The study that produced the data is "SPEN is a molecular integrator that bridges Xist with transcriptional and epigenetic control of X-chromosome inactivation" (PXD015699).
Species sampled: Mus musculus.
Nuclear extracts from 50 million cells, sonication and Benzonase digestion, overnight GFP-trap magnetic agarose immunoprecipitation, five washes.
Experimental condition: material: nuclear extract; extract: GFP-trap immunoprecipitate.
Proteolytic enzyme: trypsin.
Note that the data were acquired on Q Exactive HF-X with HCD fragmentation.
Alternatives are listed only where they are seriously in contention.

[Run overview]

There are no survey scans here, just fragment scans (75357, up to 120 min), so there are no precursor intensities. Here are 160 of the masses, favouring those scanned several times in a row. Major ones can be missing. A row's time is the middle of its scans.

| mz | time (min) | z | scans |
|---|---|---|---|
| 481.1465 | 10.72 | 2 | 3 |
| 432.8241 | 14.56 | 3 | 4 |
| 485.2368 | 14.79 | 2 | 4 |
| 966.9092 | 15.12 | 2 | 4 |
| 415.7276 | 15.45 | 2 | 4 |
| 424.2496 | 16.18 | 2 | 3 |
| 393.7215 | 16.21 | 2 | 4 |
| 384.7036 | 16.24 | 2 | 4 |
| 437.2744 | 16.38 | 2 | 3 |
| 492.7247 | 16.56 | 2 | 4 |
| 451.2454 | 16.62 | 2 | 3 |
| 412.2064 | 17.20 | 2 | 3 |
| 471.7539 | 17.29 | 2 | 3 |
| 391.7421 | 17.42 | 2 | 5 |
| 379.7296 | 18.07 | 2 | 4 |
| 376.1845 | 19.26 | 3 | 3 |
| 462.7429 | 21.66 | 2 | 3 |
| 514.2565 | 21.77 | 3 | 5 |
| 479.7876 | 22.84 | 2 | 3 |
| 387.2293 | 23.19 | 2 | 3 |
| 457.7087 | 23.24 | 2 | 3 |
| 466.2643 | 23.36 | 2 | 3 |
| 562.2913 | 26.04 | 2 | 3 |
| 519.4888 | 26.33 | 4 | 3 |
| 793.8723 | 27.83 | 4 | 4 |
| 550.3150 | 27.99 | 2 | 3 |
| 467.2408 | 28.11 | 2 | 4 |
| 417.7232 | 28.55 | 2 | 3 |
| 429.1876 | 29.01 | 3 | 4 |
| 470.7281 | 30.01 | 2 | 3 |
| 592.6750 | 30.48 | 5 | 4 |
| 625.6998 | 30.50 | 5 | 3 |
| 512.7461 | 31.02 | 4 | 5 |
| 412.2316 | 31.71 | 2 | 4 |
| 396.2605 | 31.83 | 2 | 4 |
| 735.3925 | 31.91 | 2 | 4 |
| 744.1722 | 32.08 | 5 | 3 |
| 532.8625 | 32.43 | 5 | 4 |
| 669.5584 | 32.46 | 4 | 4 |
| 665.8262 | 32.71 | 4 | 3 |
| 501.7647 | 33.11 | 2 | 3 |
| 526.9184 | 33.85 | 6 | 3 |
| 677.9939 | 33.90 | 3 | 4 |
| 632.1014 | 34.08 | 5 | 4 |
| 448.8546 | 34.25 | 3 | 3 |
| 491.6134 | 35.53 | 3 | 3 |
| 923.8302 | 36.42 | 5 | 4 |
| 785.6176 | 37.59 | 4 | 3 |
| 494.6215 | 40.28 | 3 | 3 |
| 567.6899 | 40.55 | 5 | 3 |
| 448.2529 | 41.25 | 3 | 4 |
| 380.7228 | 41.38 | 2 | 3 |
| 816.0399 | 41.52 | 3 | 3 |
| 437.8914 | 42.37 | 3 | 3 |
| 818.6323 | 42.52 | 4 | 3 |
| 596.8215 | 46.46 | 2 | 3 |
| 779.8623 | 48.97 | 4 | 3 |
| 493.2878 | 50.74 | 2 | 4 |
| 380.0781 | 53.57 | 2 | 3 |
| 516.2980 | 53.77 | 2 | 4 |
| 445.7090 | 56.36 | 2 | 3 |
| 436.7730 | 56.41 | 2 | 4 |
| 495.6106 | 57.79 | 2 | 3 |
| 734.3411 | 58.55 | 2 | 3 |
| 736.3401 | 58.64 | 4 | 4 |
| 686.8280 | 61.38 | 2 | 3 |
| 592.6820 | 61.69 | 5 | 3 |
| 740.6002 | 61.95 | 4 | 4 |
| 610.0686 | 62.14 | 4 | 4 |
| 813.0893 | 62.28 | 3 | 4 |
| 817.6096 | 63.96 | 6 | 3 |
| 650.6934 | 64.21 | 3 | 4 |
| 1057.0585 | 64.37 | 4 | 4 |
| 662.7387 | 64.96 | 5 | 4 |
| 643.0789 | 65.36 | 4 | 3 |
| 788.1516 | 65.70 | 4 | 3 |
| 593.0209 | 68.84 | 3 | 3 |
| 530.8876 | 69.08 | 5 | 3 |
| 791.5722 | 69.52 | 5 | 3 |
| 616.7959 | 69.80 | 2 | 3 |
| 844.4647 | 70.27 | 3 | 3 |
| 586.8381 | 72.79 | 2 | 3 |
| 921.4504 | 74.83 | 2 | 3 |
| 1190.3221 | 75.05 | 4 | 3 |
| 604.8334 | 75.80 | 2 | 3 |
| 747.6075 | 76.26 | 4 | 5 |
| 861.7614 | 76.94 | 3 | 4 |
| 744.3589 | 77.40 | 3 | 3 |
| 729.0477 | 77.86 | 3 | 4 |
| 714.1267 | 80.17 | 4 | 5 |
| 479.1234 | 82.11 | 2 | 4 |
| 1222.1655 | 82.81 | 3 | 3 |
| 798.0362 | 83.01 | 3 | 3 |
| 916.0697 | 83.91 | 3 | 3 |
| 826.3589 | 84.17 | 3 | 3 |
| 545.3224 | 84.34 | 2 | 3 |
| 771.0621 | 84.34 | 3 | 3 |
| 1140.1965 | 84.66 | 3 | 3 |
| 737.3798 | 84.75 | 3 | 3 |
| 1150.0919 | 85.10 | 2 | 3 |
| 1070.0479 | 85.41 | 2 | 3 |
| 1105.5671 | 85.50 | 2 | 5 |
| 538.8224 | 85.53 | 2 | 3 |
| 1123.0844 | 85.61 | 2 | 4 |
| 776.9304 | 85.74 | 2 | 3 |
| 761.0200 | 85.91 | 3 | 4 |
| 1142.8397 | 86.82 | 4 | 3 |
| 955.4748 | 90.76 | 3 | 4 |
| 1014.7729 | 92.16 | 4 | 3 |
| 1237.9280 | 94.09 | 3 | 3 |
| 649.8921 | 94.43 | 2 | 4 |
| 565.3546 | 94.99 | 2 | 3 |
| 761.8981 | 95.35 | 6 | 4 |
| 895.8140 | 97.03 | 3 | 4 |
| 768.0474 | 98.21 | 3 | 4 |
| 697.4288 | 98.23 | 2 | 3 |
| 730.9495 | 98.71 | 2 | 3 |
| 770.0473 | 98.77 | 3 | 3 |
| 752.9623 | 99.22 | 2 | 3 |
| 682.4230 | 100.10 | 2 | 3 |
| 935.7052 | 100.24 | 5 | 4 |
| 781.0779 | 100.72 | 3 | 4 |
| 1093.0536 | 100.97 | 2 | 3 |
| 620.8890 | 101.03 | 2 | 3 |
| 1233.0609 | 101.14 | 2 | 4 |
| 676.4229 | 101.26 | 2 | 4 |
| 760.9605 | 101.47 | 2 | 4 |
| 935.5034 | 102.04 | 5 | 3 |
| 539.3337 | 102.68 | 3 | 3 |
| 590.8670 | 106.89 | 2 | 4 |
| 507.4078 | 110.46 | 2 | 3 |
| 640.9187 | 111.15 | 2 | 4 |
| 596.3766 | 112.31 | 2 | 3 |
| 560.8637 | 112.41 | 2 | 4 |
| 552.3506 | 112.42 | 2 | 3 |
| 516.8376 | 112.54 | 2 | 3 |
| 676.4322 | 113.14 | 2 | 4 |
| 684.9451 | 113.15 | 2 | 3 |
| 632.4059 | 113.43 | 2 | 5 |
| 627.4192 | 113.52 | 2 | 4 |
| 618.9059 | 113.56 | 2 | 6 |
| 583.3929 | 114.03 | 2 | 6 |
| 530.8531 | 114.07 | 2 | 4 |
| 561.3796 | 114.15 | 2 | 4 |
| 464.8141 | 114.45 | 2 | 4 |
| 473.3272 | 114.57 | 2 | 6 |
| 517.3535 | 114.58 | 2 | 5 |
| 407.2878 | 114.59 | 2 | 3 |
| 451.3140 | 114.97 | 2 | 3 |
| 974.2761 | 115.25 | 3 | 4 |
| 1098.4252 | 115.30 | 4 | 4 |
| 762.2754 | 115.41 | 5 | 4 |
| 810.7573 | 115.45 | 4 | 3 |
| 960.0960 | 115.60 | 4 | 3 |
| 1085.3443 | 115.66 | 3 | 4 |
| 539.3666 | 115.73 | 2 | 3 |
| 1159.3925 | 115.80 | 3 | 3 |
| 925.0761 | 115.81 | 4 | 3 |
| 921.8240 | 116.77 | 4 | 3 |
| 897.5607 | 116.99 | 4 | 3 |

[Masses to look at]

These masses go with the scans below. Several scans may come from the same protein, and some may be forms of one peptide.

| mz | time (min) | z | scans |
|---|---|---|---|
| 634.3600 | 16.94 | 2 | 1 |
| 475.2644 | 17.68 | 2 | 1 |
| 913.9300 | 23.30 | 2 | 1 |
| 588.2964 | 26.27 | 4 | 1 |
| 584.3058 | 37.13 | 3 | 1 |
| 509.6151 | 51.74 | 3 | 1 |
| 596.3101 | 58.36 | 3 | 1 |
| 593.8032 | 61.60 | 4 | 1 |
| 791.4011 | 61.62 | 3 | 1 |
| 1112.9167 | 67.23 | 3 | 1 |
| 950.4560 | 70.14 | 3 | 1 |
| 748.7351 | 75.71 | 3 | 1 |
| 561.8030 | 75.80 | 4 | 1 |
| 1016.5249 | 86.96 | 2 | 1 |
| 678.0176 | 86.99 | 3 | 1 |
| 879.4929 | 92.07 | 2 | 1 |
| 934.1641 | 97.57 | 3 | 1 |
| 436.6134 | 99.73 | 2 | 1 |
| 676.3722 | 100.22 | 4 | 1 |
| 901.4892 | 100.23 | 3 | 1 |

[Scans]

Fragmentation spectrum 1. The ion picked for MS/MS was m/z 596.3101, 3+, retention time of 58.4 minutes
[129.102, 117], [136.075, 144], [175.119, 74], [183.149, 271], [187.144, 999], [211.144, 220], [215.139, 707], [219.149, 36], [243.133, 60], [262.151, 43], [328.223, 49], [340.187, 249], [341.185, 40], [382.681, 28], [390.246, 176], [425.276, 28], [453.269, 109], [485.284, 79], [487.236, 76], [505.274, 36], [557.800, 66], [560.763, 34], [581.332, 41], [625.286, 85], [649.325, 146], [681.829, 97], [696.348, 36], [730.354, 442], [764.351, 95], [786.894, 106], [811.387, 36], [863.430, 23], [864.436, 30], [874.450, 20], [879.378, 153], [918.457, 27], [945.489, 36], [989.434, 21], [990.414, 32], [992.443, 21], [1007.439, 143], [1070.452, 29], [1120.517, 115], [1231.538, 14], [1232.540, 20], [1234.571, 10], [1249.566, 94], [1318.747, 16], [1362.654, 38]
Top hit: TLLPLELQDDGSDSRK
Reliability: 0.99
Next best: none found
Marked peaks:
* 129.102 = y1-H2O
* 183.149 = int. LP-CO
* 187.144 = a2
* 211.144 = int. LP
* 215.139 = b2
* 243.133 = int. LE
* 328.223 = b3
* 340.187 = int. PLE
* 382.681 = y7^2
* 390.246 = y3
* 425.276 = b4
* 453.269 = int. LPLE
* 487.236 = y13^3
* 505.274 = y4
* 560.763 = y10^2
* 581.332 = int. PLELQ
* 625.286 = y11^2
* 649.325 = y6
* 681.829 = y12^2
* 730.354 = y13^2
* 764.351 = y7
* 786.894 = y14^2
* 879.378 = y8
* 989.434 = y9-H2O
* 990.414 = y9-NH3
* 1007.439 = y9
* 1120.517 = y10
* 1232.540 = y11-NH3
* 1249.566 = y11
* 1362.654 = y12

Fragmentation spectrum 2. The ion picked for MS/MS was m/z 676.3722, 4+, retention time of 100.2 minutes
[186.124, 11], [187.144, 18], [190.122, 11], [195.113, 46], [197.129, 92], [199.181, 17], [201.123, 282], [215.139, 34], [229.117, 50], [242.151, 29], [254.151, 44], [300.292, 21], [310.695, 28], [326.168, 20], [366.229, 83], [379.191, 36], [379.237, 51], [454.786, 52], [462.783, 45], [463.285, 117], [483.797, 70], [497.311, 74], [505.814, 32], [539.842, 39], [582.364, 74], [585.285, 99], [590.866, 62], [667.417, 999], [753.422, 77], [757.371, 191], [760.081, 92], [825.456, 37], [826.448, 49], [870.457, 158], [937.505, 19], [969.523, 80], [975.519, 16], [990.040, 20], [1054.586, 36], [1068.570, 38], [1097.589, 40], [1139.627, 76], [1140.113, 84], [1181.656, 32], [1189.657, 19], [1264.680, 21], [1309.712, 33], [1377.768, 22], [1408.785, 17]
Top hit: DLPVGLEELRQLELQVLTAHSWR
Reliability: 0.99
Next best: none found
Marked peaks:
* 201.123 = a2
* 229.117 = b2
* 254.151 = int. PVG
* 326.168 = b3
* 379.191 = y6^2
* 585.285 = y4
* 757.371 = y6
* 760.081 = y19^3
* 825.456 = y21^3
* 870.457 = y7
* 969.523 = y8
* 990.040 = y16^2
* 1054.586 = y17^2
* 1097.589 = y9
* 1139.627 = y19^2
* 1264.680 = b22^2

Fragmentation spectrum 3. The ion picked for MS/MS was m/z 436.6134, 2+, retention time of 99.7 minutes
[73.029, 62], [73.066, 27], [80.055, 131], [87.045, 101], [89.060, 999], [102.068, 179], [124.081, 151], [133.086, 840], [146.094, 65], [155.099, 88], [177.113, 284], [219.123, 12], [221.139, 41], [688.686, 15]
Top hit: no confident match

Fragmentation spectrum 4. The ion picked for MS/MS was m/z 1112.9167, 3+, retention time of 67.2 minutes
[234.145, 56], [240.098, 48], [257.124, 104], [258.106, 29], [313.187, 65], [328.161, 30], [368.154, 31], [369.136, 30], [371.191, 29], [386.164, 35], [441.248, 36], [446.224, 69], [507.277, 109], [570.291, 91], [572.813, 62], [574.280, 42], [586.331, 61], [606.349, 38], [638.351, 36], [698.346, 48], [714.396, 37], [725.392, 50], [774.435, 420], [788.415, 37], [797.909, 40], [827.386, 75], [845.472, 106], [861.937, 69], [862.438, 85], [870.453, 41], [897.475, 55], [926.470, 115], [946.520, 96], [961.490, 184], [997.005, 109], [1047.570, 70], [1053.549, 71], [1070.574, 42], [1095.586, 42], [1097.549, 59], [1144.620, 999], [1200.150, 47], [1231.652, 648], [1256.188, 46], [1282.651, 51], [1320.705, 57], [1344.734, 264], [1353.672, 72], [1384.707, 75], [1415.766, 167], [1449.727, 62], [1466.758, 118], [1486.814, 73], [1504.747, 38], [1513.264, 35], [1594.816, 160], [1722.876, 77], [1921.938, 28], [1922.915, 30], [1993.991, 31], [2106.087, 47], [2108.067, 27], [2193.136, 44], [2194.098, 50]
Top hit: ALQQEQEIEQRLQQQAALSPTTAPAVSSVSK
Reliability: 0.99
Next best: none found
Marked peaks:
* 234.145 = y2
* 240.098 = int. QE-H2O
* 257.124 = int. QQ
* 258.106 = int. QE
* 313.187 = b3
* 328.161 = int. QQA
* 368.154 = int. QQE-H2O
* 371.191 = int. QEI
* 386.164 = int. QQE
* 441.248 = b4
* 507.277 = y5
* 570.291 = b5
* 572.813 = y12^2
* 606.349 = y6
* 698.346 = b6
* 774.435 = y8
* 797.909 = b13^2
* 827.386 = b7
* 845.472 = y9
* 861.937 = b14^2
* 862.438 = b14^2 13C
* 946.520 = y10
* 961.490 = b16^2
* 997.005 = b17^2
* 1047.570 = y11
* 1053.549 = b18^2
* 1144.620 = y12
* 1231.652 = y13
* 1344.734 = y14
* 1353.672 = b11
* 1415.766 = y15
* 1449.727 = b12-NH3
* 1466.758 = b12
* 1486.814 = y16
* 1594.816 = b13
* 1722.876 = b14
* 2106.087 = b18
* 2193.136 = b19

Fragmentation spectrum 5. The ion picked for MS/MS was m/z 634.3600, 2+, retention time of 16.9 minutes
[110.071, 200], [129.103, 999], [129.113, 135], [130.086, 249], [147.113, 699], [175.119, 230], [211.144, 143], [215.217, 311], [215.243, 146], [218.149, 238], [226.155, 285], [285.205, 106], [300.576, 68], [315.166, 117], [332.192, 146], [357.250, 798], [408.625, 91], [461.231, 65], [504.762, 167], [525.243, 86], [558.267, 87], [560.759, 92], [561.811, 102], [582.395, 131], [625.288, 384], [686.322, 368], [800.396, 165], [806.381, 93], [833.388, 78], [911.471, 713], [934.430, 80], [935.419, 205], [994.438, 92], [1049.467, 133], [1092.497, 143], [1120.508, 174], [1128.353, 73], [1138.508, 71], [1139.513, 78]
Top hit: SREQGQPKPLK
Reliability: 0.85
Next best: something else (0.15)
Marked peaks:
* 129.103 = y1-H2O
* 129.113 = immonium R
* 130.086 = y1-NH3
* 147.113 = y1
* 357.250 = y3
* 504.762 = b9^2
* 558.267 = b5
* 582.395 = y5
* 686.322 = b6
* 911.471 = b8

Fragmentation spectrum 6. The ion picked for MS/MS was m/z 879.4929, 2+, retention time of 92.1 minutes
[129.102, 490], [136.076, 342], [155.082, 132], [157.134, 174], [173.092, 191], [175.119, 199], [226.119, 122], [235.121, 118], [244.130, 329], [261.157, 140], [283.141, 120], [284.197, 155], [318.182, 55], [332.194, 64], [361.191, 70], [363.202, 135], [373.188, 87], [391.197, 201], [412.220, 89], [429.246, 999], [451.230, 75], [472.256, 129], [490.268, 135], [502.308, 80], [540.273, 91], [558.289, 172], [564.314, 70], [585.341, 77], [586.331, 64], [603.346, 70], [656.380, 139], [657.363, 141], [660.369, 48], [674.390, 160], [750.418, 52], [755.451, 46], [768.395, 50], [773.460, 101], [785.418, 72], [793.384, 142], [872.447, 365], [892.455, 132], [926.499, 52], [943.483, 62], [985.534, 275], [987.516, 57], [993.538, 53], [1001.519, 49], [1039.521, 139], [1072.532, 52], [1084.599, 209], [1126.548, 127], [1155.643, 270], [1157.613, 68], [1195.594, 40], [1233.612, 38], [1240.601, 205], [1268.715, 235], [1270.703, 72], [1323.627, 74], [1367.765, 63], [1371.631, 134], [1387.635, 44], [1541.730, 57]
Top hit: TAAFVLAVLSQVEPANK
Reliability: 0.99
Next best: none found
Marked peaks:
* 129.102 = y1-H2O
* 155.082 = b2-H2O
* 173.092 = b2
* 226.119 = b3-H2O
* 244.130 = b3
* 261.157 = y2
* 283.141 = int. PAN
* 284.197 = int. VLA
* 318.182 = int. AFV
* 332.194 = y3
* 363.202 = a4
* 373.188 = b4-H2O
* 391.197 = b4
* 412.220 = y4-NH3
* 429.246 = y4
* 472.256 = b5-H2O
* 490.268 = b5
* 540.273 = y5-H2O
* 558.289 = y5
* 585.341 = b6-H2O
* 603.346 = b6
* 656.380 = b7-H2O
* 657.363 = y6
* 674.390 = b7
* 755.451 = b8-H2O
* 768.395 = y7-NH3
* 773.460 = b8
* 785.418 = y7
* 872.447 = y8
* 985.534 = y9
* 1084.599 = y10
* 1155.643 = y11
* 1268.715 = y12

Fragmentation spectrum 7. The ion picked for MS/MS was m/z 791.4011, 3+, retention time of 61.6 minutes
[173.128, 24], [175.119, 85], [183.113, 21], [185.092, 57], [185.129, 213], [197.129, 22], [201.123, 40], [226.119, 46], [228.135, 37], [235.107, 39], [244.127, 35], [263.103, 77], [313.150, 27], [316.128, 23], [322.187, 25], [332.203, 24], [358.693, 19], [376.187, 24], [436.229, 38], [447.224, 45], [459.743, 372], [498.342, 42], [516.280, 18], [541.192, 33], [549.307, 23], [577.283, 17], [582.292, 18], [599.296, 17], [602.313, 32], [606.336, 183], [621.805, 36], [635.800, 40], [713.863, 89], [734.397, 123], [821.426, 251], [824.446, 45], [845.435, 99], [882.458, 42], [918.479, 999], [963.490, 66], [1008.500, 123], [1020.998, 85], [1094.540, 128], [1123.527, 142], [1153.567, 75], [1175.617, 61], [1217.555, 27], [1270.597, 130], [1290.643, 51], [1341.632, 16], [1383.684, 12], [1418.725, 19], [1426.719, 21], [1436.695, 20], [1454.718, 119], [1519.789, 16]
Top hit: ALFDYDKTKDSGLPSQGLNFR
Reliability: 0.99
Next best: none found
Marked peaks:
* 175.119 = y1
* 185.092 = int. PS
* 185.129 = b2
* 228.135 = int. LN
* 235.107 = int. FD-CO
* 244.127 = int. DK
* 263.103 = int. FD
* 313.150 = int. PSQ
* 322.187 = y2
* 376.187 = int. LFD
* 436.229 = y3
* 447.224 = b4
* 459.743 = y8^2
* 541.192 = int. FDYD
* 599.296 = b10^2
* 606.336 = y5
* 734.397 = y6
* 821.426 = y7
* 824.446 = y15^2
* 918.479 = y8
* 963.490 = y17^2
* 1020.998 = y18^2
* 1094.540 = y19^2
* 1175.617 = y11
* 1290.643 = y12
* 1341.632 = b12
* 1426.719 = a13
* 1436.695 = b13-H2O
* 1454.718 = b13
* 1519.789 = y14

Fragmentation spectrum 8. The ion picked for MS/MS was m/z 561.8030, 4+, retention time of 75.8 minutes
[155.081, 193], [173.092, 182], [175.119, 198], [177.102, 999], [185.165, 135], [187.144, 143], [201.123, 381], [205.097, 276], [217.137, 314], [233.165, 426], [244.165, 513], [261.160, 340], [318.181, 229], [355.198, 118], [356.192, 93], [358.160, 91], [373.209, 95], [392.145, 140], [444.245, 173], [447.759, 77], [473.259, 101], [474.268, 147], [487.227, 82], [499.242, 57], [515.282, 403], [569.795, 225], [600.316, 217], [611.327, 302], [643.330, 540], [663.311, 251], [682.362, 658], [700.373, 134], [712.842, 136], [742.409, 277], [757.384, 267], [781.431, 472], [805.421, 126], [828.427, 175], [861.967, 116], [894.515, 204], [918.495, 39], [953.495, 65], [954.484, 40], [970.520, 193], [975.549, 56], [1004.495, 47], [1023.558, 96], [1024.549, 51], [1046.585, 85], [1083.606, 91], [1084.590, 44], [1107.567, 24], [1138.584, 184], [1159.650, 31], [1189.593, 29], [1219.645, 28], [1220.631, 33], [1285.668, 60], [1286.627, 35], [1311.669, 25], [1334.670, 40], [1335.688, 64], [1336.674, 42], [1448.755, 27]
Top hit: GFGFILFKDSSSVEKVLDQK
Reliability: 0.90
Next best: none found
Marked peaks:
* 177.102 = a2
* 205.097 = b2
* 600.316 = b11^2
* 805.421 = y14^2
* 861.967 = y15^2
* 918.495 = y16^2
* 1219.645 = y11
* 1286.627 = b12
* 1334.670 = y12
Looks chimeric with: MIAGQVLDINLAAEPK [z=3] - y2 244.165, y4 444.245, y5 515.282, y7 742.409, b8 828.427, y9 970.520

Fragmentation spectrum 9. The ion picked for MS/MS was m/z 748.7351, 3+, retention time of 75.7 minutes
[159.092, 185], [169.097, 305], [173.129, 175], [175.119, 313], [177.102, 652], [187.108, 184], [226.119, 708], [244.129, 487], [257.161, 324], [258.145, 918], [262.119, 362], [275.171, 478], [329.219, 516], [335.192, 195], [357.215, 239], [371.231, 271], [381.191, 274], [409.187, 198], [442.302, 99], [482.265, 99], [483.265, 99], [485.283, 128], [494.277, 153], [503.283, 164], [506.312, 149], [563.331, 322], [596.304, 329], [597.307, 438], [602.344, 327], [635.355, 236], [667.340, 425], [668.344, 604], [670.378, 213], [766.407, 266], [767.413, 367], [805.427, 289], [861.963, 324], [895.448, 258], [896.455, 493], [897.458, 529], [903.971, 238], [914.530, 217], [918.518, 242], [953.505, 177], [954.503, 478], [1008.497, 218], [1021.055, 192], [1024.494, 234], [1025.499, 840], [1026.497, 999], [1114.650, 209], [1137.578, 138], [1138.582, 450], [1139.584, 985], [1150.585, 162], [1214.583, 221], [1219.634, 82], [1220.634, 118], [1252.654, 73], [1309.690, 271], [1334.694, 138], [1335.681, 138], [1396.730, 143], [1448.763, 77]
The same neutral mass as scan 8, in a different charge state and at about the same time. Shared peaks include that scan's y12, y14^2 and y15^2.
Top hit: GFGFILFKDSSSVEKVLDQK
Reliability: 0.90
Next best: none found
Marked peaks:
* 177.102 = a2
* 257.161 = y2-H2O
* 258.145 = y2-NH3
* 262.119 = b3
* 275.171 = y2
* 357.215 = y6-NH3^2
* 381.191 = a4
* 409.187 = b4
* 503.283 = y4
* 602.344 = y5
* 635.355 = b6
* 805.427 = y14^2
* 861.963 = y15^2
* 918.518 = y16^2
* 1334.694 = y12
Looks chimeric with: VSGLLEEVAGGFTSK [z=2] - b2 187.108, b3 244.129, y3 335.192, y4 482.265, y6 596.304, y7 667.340, y8 766.407, y9 895.448, y10 1024.494, y11 1137.578

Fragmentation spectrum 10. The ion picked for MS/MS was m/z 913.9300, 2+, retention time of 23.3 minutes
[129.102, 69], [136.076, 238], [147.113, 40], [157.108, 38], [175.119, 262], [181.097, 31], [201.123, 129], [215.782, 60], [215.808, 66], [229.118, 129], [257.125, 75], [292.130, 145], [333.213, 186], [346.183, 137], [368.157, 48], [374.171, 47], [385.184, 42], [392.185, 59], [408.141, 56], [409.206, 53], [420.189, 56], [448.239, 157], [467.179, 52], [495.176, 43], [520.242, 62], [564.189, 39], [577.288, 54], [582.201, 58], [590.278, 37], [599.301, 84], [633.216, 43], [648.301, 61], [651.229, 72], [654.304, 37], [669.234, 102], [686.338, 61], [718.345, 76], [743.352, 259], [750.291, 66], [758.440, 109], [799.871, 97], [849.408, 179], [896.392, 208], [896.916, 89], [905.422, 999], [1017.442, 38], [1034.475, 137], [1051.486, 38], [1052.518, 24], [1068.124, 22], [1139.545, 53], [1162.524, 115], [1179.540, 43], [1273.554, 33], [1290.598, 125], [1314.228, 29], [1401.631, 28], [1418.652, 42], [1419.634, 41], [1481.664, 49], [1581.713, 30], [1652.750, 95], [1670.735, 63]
Top hit: EVYQQQQYGSGGRGNR
Reliability: 0.99
Next best: none found
Marked peaks:
* 136.076 = immonium Y
* 157.108 = y1-H2O
* 175.119 = y1
* 201.123 = a2
* 229.118 = b2
* 257.125 = int. QQ
* 292.130 = int. YQ
* 346.183 = y3
* 374.171 = b3-H2O
* 385.184 = int. QQQ
* 392.185 = b3
* 420.189 = int. YQQ
* 520.242 = b4
* 590.278 = y11^2
* 599.301 = y6-NH3
* 648.301 = b5
* 654.304 = y12^2
* 686.338 = y7-NH3
* 718.345 = y13^2
* 743.352 = y8-NH3
* 799.871 = y14^2
* 849.408 = y15^2
* 905.422 = prec-NH3^2
* 1034.475 = y10-NH3
* 1051.486 = y10
* 1162.524 = y11-NH3
* 1179.540 = y11
* 1290.598 = y12-NH3
* 1418.652 = y13-NH3
* 1481.664 = b13
* 1581.713 = y14-NH3
* 1652.750 = b15

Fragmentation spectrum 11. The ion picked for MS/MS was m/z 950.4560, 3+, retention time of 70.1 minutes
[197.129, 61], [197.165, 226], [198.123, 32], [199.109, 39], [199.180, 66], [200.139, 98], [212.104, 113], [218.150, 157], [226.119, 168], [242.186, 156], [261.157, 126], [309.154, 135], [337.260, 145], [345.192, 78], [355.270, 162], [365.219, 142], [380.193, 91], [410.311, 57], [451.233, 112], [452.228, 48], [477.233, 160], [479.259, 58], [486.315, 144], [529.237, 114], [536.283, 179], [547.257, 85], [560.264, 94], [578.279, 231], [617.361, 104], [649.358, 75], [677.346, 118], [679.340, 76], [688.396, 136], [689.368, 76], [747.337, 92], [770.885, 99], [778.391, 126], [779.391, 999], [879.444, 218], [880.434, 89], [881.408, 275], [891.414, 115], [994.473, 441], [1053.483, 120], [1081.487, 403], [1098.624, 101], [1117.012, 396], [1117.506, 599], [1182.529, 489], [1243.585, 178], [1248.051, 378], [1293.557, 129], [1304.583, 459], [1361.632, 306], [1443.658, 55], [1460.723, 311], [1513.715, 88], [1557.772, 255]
Top hit: KLLMM(+15.99)AGIDDCYTS(-18.01)ARGCTATLGNFAK
Reliability: 0.05
Next best: KLLMM(+15.99)AGID(-18.01)DCYTSARGCTATLGNFAK (0.05); KLLMM(+15.99)AGIDD(-18.01)CYTSARGCTATLGNFAK (0.05); KLLMM(+15.99)AGIDDCYT(-18.01)SARGCTATLGNFAK (0.05); something else (0.80)
Marked peaks for the leading candidate:
* 200.139 = y2-H2O
* 218.150 = y2
* 242.186 = b2
* 337.260 = b3-H2O
* 355.270 = b3
* 365.219 = y3
* 479.259 = y4
* 486.315 = b4
* 536.283 = y5
* 649.358 = y6
* 1182.529 = y23^2
* 1248.051 = y24^2
* 1304.583 = y25^2

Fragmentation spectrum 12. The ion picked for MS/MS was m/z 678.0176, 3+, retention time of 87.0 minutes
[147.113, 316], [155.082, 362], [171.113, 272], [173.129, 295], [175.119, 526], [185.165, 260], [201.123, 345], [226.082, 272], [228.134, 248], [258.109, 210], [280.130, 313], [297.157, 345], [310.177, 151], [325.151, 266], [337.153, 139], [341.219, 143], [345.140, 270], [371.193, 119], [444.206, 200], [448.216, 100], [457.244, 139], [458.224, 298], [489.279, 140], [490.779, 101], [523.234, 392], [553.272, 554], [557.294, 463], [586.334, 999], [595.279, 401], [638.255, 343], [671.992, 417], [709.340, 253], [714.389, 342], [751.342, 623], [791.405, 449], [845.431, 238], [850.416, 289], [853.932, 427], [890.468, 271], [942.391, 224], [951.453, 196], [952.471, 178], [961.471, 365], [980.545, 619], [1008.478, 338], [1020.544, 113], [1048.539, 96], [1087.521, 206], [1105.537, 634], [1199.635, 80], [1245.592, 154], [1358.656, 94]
Top hit: VSEQIVIGTPGTVLDWCSK
Reliability: 0.99
Next best: none found
Marked peaks:
* 147.113 = y1
* 337.153 = y3
* 341.219 = int. QIV
* 345.140 = int. SEQ
* 371.193 = int. EQI
* 444.206 = b4
* 458.224 = int. SEQI
* 523.234 = y4
* 553.272 = y10^2
* 557.294 = b5
* 595.279 = y11-NH3^2
* 638.255 = y5
* 751.342 = y6
* 850.416 = y7
* 951.453 = y8
* 1008.478 = y9
* 1087.521 = y10-H2O
* 1105.537 = y10
* 1245.592 = y12-H2O
* 1358.656 = y13-H2O

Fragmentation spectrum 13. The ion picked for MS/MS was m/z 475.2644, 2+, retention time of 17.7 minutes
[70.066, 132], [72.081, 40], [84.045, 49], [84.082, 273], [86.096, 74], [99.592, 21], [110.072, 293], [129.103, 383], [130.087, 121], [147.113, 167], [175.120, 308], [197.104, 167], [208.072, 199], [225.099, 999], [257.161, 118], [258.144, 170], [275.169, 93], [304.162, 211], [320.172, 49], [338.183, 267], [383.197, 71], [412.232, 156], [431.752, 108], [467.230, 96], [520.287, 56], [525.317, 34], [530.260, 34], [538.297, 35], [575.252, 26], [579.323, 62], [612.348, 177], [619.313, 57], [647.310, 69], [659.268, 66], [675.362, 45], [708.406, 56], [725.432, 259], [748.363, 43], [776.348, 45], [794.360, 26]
Top hit: SHLSIHQK
Reliability: 0.99
Next best: none found
Marked peaks:
* 84.045 = immonium Q-NH3
* 84.082 = immonium K-NH3
* 86.096 = immonium L/I
* 110.072 = immonium H
* 129.103 = y1-H2O
* 130.087 = y1-NH3
* 147.113 = y1
* 197.104 = a2
* 225.099 = b2
* 257.161 = y2-H2O
* 258.144 = y2-NH3
* 275.169 = y2
* 320.172 = b3-H2O
* 338.183 = b3
* 412.232 = y3
* 431.752 = y7^2
* 520.287 = b5-H2O
* 525.317 = y4
* 538.297 = b5
* 612.348 = y5
* 675.362 = b6
* 708.406 = y6-NH3
* 725.432 = y6

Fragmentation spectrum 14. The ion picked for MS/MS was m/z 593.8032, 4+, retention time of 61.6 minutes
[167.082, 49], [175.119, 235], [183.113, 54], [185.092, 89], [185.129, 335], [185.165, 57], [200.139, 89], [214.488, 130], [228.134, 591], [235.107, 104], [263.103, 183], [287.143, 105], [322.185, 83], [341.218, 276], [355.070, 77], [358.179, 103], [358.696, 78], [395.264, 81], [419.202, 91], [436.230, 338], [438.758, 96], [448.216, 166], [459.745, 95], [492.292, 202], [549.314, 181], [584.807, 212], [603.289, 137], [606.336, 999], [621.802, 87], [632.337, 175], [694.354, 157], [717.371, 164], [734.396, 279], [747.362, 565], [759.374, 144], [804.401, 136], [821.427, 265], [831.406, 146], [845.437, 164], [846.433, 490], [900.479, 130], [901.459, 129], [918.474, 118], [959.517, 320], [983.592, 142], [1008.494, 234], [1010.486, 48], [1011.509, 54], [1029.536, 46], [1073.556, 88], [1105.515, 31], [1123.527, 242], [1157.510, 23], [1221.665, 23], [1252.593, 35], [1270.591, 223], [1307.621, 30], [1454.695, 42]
The same neutral mass as scan 7, at another charge and at about the same time. Recurring here: scan 7's y1, y2, y3, y5, y6, y7, y8 and y8^2.
Top hit: ALFDYDKTKDSGLPSQGLNFR
Reliability: 0.90
Next best: none found
Marked peaks:
* 175.119 = y1
* 185.129 = b2
* 322.185 = y2
* 419.202 = y3-NH3
* 436.230 = y3
* 459.745 = y8^2
* 549.314 = y4
* 606.336 = y5
* 717.371 = y6-NH3
* 734.396 = y6
* 804.401 = y7-NH3
* 821.427 = y7
* 900.479 = y8-H2O
* 901.459 = y8-NH3
* 918.474 = y8
Looks chimeric with: INLVDLAGSER [z=2] - b2 228.134, b3 341.218, y4 448.216, y6 632.337, y7 747.362, y8 846.433, y9 959.517, y10 1073.556

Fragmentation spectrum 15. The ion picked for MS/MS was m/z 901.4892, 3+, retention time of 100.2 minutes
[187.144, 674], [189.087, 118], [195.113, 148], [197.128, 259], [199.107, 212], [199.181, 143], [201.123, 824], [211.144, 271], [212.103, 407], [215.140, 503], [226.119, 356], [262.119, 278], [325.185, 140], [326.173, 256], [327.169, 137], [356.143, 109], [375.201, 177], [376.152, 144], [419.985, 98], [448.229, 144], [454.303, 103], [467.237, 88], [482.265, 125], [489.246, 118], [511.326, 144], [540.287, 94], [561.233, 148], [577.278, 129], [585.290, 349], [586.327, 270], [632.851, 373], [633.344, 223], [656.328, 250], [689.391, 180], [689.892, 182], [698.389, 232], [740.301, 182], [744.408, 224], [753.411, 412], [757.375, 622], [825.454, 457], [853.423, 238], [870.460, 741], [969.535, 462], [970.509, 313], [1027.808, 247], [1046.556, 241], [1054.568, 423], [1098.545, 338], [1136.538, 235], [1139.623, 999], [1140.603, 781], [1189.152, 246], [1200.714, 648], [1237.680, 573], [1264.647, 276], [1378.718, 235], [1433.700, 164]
The same neutral mass as scan 2, at another charge and at about the same time. Recurring here: scan 2's b3, y4, y6, y7, y8, y17^2, y19^2 and y21^3.
Top hit: DLPVGLEELRQLELQVLTAHSWR
Reliability: 0.99
Next best: none found
Marked peaks:
* 201.123 = a2
* 326.173 = b3
* 448.229 = y3
* 454.303 = int. LQVL
* 482.265 = b5
* 540.287 = y9-H2O^2
* 585.290 = y4
* 656.328 = y5
* 757.375 = y6
* 825.454 = y21^3
* 870.460 = y7
* 969.535 = y8
* 1054.568 = y17^2
* 1139.623 = y19^2
* 1189.152 = y20^2
* 1237.680 = y21^2

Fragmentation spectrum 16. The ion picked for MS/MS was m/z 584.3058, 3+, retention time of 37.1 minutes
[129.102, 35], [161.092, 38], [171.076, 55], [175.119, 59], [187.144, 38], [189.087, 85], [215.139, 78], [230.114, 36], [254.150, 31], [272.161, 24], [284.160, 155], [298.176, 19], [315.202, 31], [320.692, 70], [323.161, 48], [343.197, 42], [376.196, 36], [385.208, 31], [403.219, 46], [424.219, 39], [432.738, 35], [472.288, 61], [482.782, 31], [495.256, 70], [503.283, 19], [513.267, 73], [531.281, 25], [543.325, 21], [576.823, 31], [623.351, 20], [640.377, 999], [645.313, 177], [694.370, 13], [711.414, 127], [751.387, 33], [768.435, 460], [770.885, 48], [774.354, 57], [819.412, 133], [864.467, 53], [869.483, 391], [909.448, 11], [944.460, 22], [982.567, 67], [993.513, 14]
Top hit: LPSRPGAQGIEPQNMR
Reliability: 0.99
Next best: none found
Marked peaks:
* 175.119 = y1
* 298.176 = b3
* 323.161 = y5^2
* 432.738 = b9^2
* 645.313 = y5
* 770.885 = y14^2
* 774.354 = y6
* 819.412 = y15^2
* 864.467 = b9
* 944.460 = y8

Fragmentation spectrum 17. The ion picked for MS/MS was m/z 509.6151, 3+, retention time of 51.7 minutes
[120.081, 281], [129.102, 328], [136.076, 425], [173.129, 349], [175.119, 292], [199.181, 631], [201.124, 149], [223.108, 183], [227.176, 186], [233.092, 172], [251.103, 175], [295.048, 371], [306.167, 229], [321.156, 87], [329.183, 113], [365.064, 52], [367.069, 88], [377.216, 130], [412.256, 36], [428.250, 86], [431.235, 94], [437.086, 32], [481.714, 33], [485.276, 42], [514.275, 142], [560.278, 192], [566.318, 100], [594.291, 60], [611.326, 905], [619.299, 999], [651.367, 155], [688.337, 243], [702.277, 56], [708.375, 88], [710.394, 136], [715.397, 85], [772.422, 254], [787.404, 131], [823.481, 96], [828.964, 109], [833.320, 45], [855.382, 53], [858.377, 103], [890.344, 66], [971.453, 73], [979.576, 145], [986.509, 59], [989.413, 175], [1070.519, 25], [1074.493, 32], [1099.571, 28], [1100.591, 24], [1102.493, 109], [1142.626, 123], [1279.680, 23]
Top hit: SLQVLAQVQEQQR
Reliability: 0.99
Next best: none found
Marked peaks:
* 173.129 = a2
* 175.119 = y1
* 201.124 = b2
* 329.183 = b3
* 428.250 = b4
* 431.235 = y3
* 560.278 = y4
* 688.337 = y5
* 787.404 = y6
* 986.509 = y8
Looks chimeric with: LLMSDAQHYGVIVPHTTR [z=4] - b2 227.176, y3 377.216, y4 514.275, y5 611.326, y6 710.394, y7 823.481, y10 1142.626

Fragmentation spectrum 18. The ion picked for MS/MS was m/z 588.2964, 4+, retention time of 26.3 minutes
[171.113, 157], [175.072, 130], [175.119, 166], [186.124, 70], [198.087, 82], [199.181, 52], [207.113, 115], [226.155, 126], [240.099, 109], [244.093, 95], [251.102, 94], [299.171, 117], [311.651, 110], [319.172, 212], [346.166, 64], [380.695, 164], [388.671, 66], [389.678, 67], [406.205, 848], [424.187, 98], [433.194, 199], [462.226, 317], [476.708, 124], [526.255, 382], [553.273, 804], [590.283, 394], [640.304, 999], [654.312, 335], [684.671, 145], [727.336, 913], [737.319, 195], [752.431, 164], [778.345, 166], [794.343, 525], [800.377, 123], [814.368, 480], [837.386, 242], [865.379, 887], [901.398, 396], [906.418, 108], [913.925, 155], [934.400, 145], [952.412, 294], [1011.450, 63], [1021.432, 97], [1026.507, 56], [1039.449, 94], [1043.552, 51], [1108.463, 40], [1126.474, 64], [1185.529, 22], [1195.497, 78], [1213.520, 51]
Compared with scan 10, this peptide measures about 523.31 Da heavier. The peaks in common include scan 10's y1, y11^2 and y12^2. Shifted by that mass: scan 10's b2 to 752.431 (b7 here), b4 to 1043.552 (b9 here).
Top hit: VAQPKEVYQQQQYGSGGRGNR
Reliability: 0.99
Next best: none found
Marked peaks:
* 171.113 = b2
* 175.119 = y1
* 299.171 = b3
* 380.695 = y8^2
* 462.226 = y9^2
* 526.255 = y10^2
* 590.283 = y11^2
* 654.312 = y12^2
* 684.671 = y18^3
* 752.431 = b7
* 906.418 = y9-NH3
* 913.925 = y16^2
* 1026.507 = y18^2
* 1043.552 = b9
Looks chimeric with: DYRQSSGASSSSFSSGR [z=3] - y3 319.172, y4 406.205, y5 553.273, y6 640.304, y7 727.336, b6 737.319, b7 794.343, y8 814.368, b8 865.379, y9 901.398, b9 952.412, b10 1039.449, b11 1126.474

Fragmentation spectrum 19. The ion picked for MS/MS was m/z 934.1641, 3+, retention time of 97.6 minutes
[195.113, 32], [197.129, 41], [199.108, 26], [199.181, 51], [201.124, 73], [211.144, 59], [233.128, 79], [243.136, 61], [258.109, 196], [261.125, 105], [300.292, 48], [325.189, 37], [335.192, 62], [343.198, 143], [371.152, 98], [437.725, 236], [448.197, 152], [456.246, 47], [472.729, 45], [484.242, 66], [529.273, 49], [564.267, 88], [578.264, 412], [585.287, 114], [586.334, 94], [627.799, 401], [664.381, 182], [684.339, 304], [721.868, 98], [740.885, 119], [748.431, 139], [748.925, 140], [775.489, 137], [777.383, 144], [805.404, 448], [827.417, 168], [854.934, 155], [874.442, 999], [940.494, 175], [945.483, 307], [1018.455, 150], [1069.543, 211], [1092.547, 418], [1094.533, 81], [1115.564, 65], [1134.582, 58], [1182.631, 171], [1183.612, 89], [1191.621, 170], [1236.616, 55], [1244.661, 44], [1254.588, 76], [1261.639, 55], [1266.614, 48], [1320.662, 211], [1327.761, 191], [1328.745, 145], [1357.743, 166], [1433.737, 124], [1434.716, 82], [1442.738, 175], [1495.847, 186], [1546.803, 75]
Top hit: PGTDLLKLKDFEPYLEILESYSTK at M+1
Reliability: 0.90
Next best: none found
Marked peaks:
* 335.192 = y3
* 371.152 = b4
* 456.246 = a5
* 484.242 = b5
* 585.287 = y5
* 721.868 = y12^2
* 777.383 = y13-H2O^2
* 827.417 = y7
* 940.494 = y8
* 1069.543 = y9
* 1182.631 = y10
* 1357.743 = b12
* 1442.738 = y12

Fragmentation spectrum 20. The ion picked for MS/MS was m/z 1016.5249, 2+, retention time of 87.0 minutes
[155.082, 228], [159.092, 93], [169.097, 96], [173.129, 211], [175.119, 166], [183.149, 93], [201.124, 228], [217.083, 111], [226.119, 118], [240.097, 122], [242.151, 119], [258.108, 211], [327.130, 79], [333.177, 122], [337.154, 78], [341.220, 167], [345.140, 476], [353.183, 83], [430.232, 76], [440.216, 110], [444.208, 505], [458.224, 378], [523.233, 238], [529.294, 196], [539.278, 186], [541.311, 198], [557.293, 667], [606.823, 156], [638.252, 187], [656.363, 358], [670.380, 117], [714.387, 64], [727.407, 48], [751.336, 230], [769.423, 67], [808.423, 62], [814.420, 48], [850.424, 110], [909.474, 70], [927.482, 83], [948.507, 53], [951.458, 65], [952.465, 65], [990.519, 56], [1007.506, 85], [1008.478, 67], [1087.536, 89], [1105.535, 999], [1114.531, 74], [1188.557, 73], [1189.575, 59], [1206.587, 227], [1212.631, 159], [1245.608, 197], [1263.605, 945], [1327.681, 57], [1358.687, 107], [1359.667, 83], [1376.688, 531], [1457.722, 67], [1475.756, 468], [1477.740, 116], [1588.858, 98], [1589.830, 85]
The same neutral mass as scan 12, in a different charge state and at about the same time. Shared peaks include scan 12's y3, y4, y5, y6, y7, y8, y9 and y10.
Top hit: VSEQIVIGTPGTVLDWCSK
Reliability: 0.99
Next best: none found
Marked peaks:
* 155.082 = int. PG
* 159.092 = immonium W
* 169.097 = b2-H2O
* 173.129 = int. TV-CO
* 201.124 = int. TV
* 217.083 = int. SE
* 240.097 = int. EQ-H2O
* 242.151 = int. QI
* 258.108 = int. EQ
* 327.130 = int. SEQ-H2O
* 337.154 = y3
* 341.220 = int. QIV
* 345.140 = int. SEQ
* 444.208 = b4
* 458.224 = int. SEQI
* 523.233 = y4
* 539.278 = b5-H2O
* 557.293 = b5
* 638.252 = y5
* 656.363 = b6
* 751.336 = y6
* 850.424 = y7
* 951.458 = y8
* 952.465 = y8 13C
* 1007.506 = prec-H2O^2
* 1008.478 = y9
* 1087.536 = y10-H2O
* 1105.535 = y10
* 1188.557 = y11-H2O
* 1206.587 = y11
* 1245.608 = y12-H2O
* 1263.605 = y12
* 1358.687 = y13-H2O
* 1359.667 = y13-NH3
* 1376.688 = y13
* 1475.756 = y14
* 1588.858 = y15

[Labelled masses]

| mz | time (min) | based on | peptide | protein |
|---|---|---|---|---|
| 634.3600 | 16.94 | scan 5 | SREQGQPKPLK | Enkd1 |
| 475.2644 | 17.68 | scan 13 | SHLSIHQK | Zfp989 |
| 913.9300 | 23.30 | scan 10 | EVYQQQQYGSGGRGNR | Hnrnpab |
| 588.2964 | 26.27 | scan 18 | VAQPKEVYQQQQYGSGGRGNR | Hnrnpab |
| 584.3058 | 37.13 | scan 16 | LPSRPGAQGIEPQNMR | Gatad2b |
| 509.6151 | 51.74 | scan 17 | SLQVLAQVQEQQR | Enkd1 |
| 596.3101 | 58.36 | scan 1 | TLLPLELQDDGSDSRK | Vps72 |
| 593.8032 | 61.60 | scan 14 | ALFDYDKTKDSGLPSQGLNFR | Dlg1 |
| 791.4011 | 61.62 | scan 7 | ALFDYDKTKDSGLPSQGLNFR | Dlg1 |
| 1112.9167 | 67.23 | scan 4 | ALQQEQEIEQRLQQQAALSPTTAPAVSSVSK | Gatad2b |
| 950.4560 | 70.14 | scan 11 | KLLMM(+15.99)AGIDDCYTS(-18.01)ARGCTATLGNFAK (only a guess) | Rps2, if the peptide is right |
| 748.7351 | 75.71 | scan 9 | GFGFILFKDSSSVEKVLDQK | Hnrnpab |
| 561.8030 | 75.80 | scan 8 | GFGFILFKDSSSVEKVLDQK | Hnrnpab |
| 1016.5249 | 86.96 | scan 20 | VSEQIVIGTPGTVLDWCSK | Ddx19a |
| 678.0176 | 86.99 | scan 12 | VSEQIVIGTPGTVLDWCSK | Ddx19a |
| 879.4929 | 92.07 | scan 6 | TAAFVLAVLSQVEPANK | a variant or close relative of Ddx19a |
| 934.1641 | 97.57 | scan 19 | PGTDLLKLKDFEPYLEILESYSTK at M+1 | Sgpl1 |
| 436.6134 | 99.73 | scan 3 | unlabelled | - |
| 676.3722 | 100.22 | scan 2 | DLPVGLEELRQLELQVLTAHSWR | Kdm5c |
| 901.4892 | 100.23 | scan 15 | DLPVGLEELRQLELQVLTAHSWR | Kdm5c |

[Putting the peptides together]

- Scans 4 and 16: 2 peptides of Transcriptional repressor p66-beta (Gatad2b, Q8VHR5). These scans cover residues 226-241 and 469-499 of its 594 residues.
- Scans 5 and 17: 2 peptides of Enkurin domain-containing protein 1 (Enkd1, Q7TSV9). These scans cover residues 121-131 and 219-231 of its 346 residues.
- Scans 6, 12 and 20: 2 peptides of ATP-dependent RNA helicase DDX19A (Ddx19a, Q61655) or of its close relatives.
- Scans 8, 9, 10 and 18: 3 peptides of Heterogeneous nuclear ribonucleoprotein A/B (Hnrnpab, Q99020). These scans cover residues 117-136 and 233-253 of its 285 residues.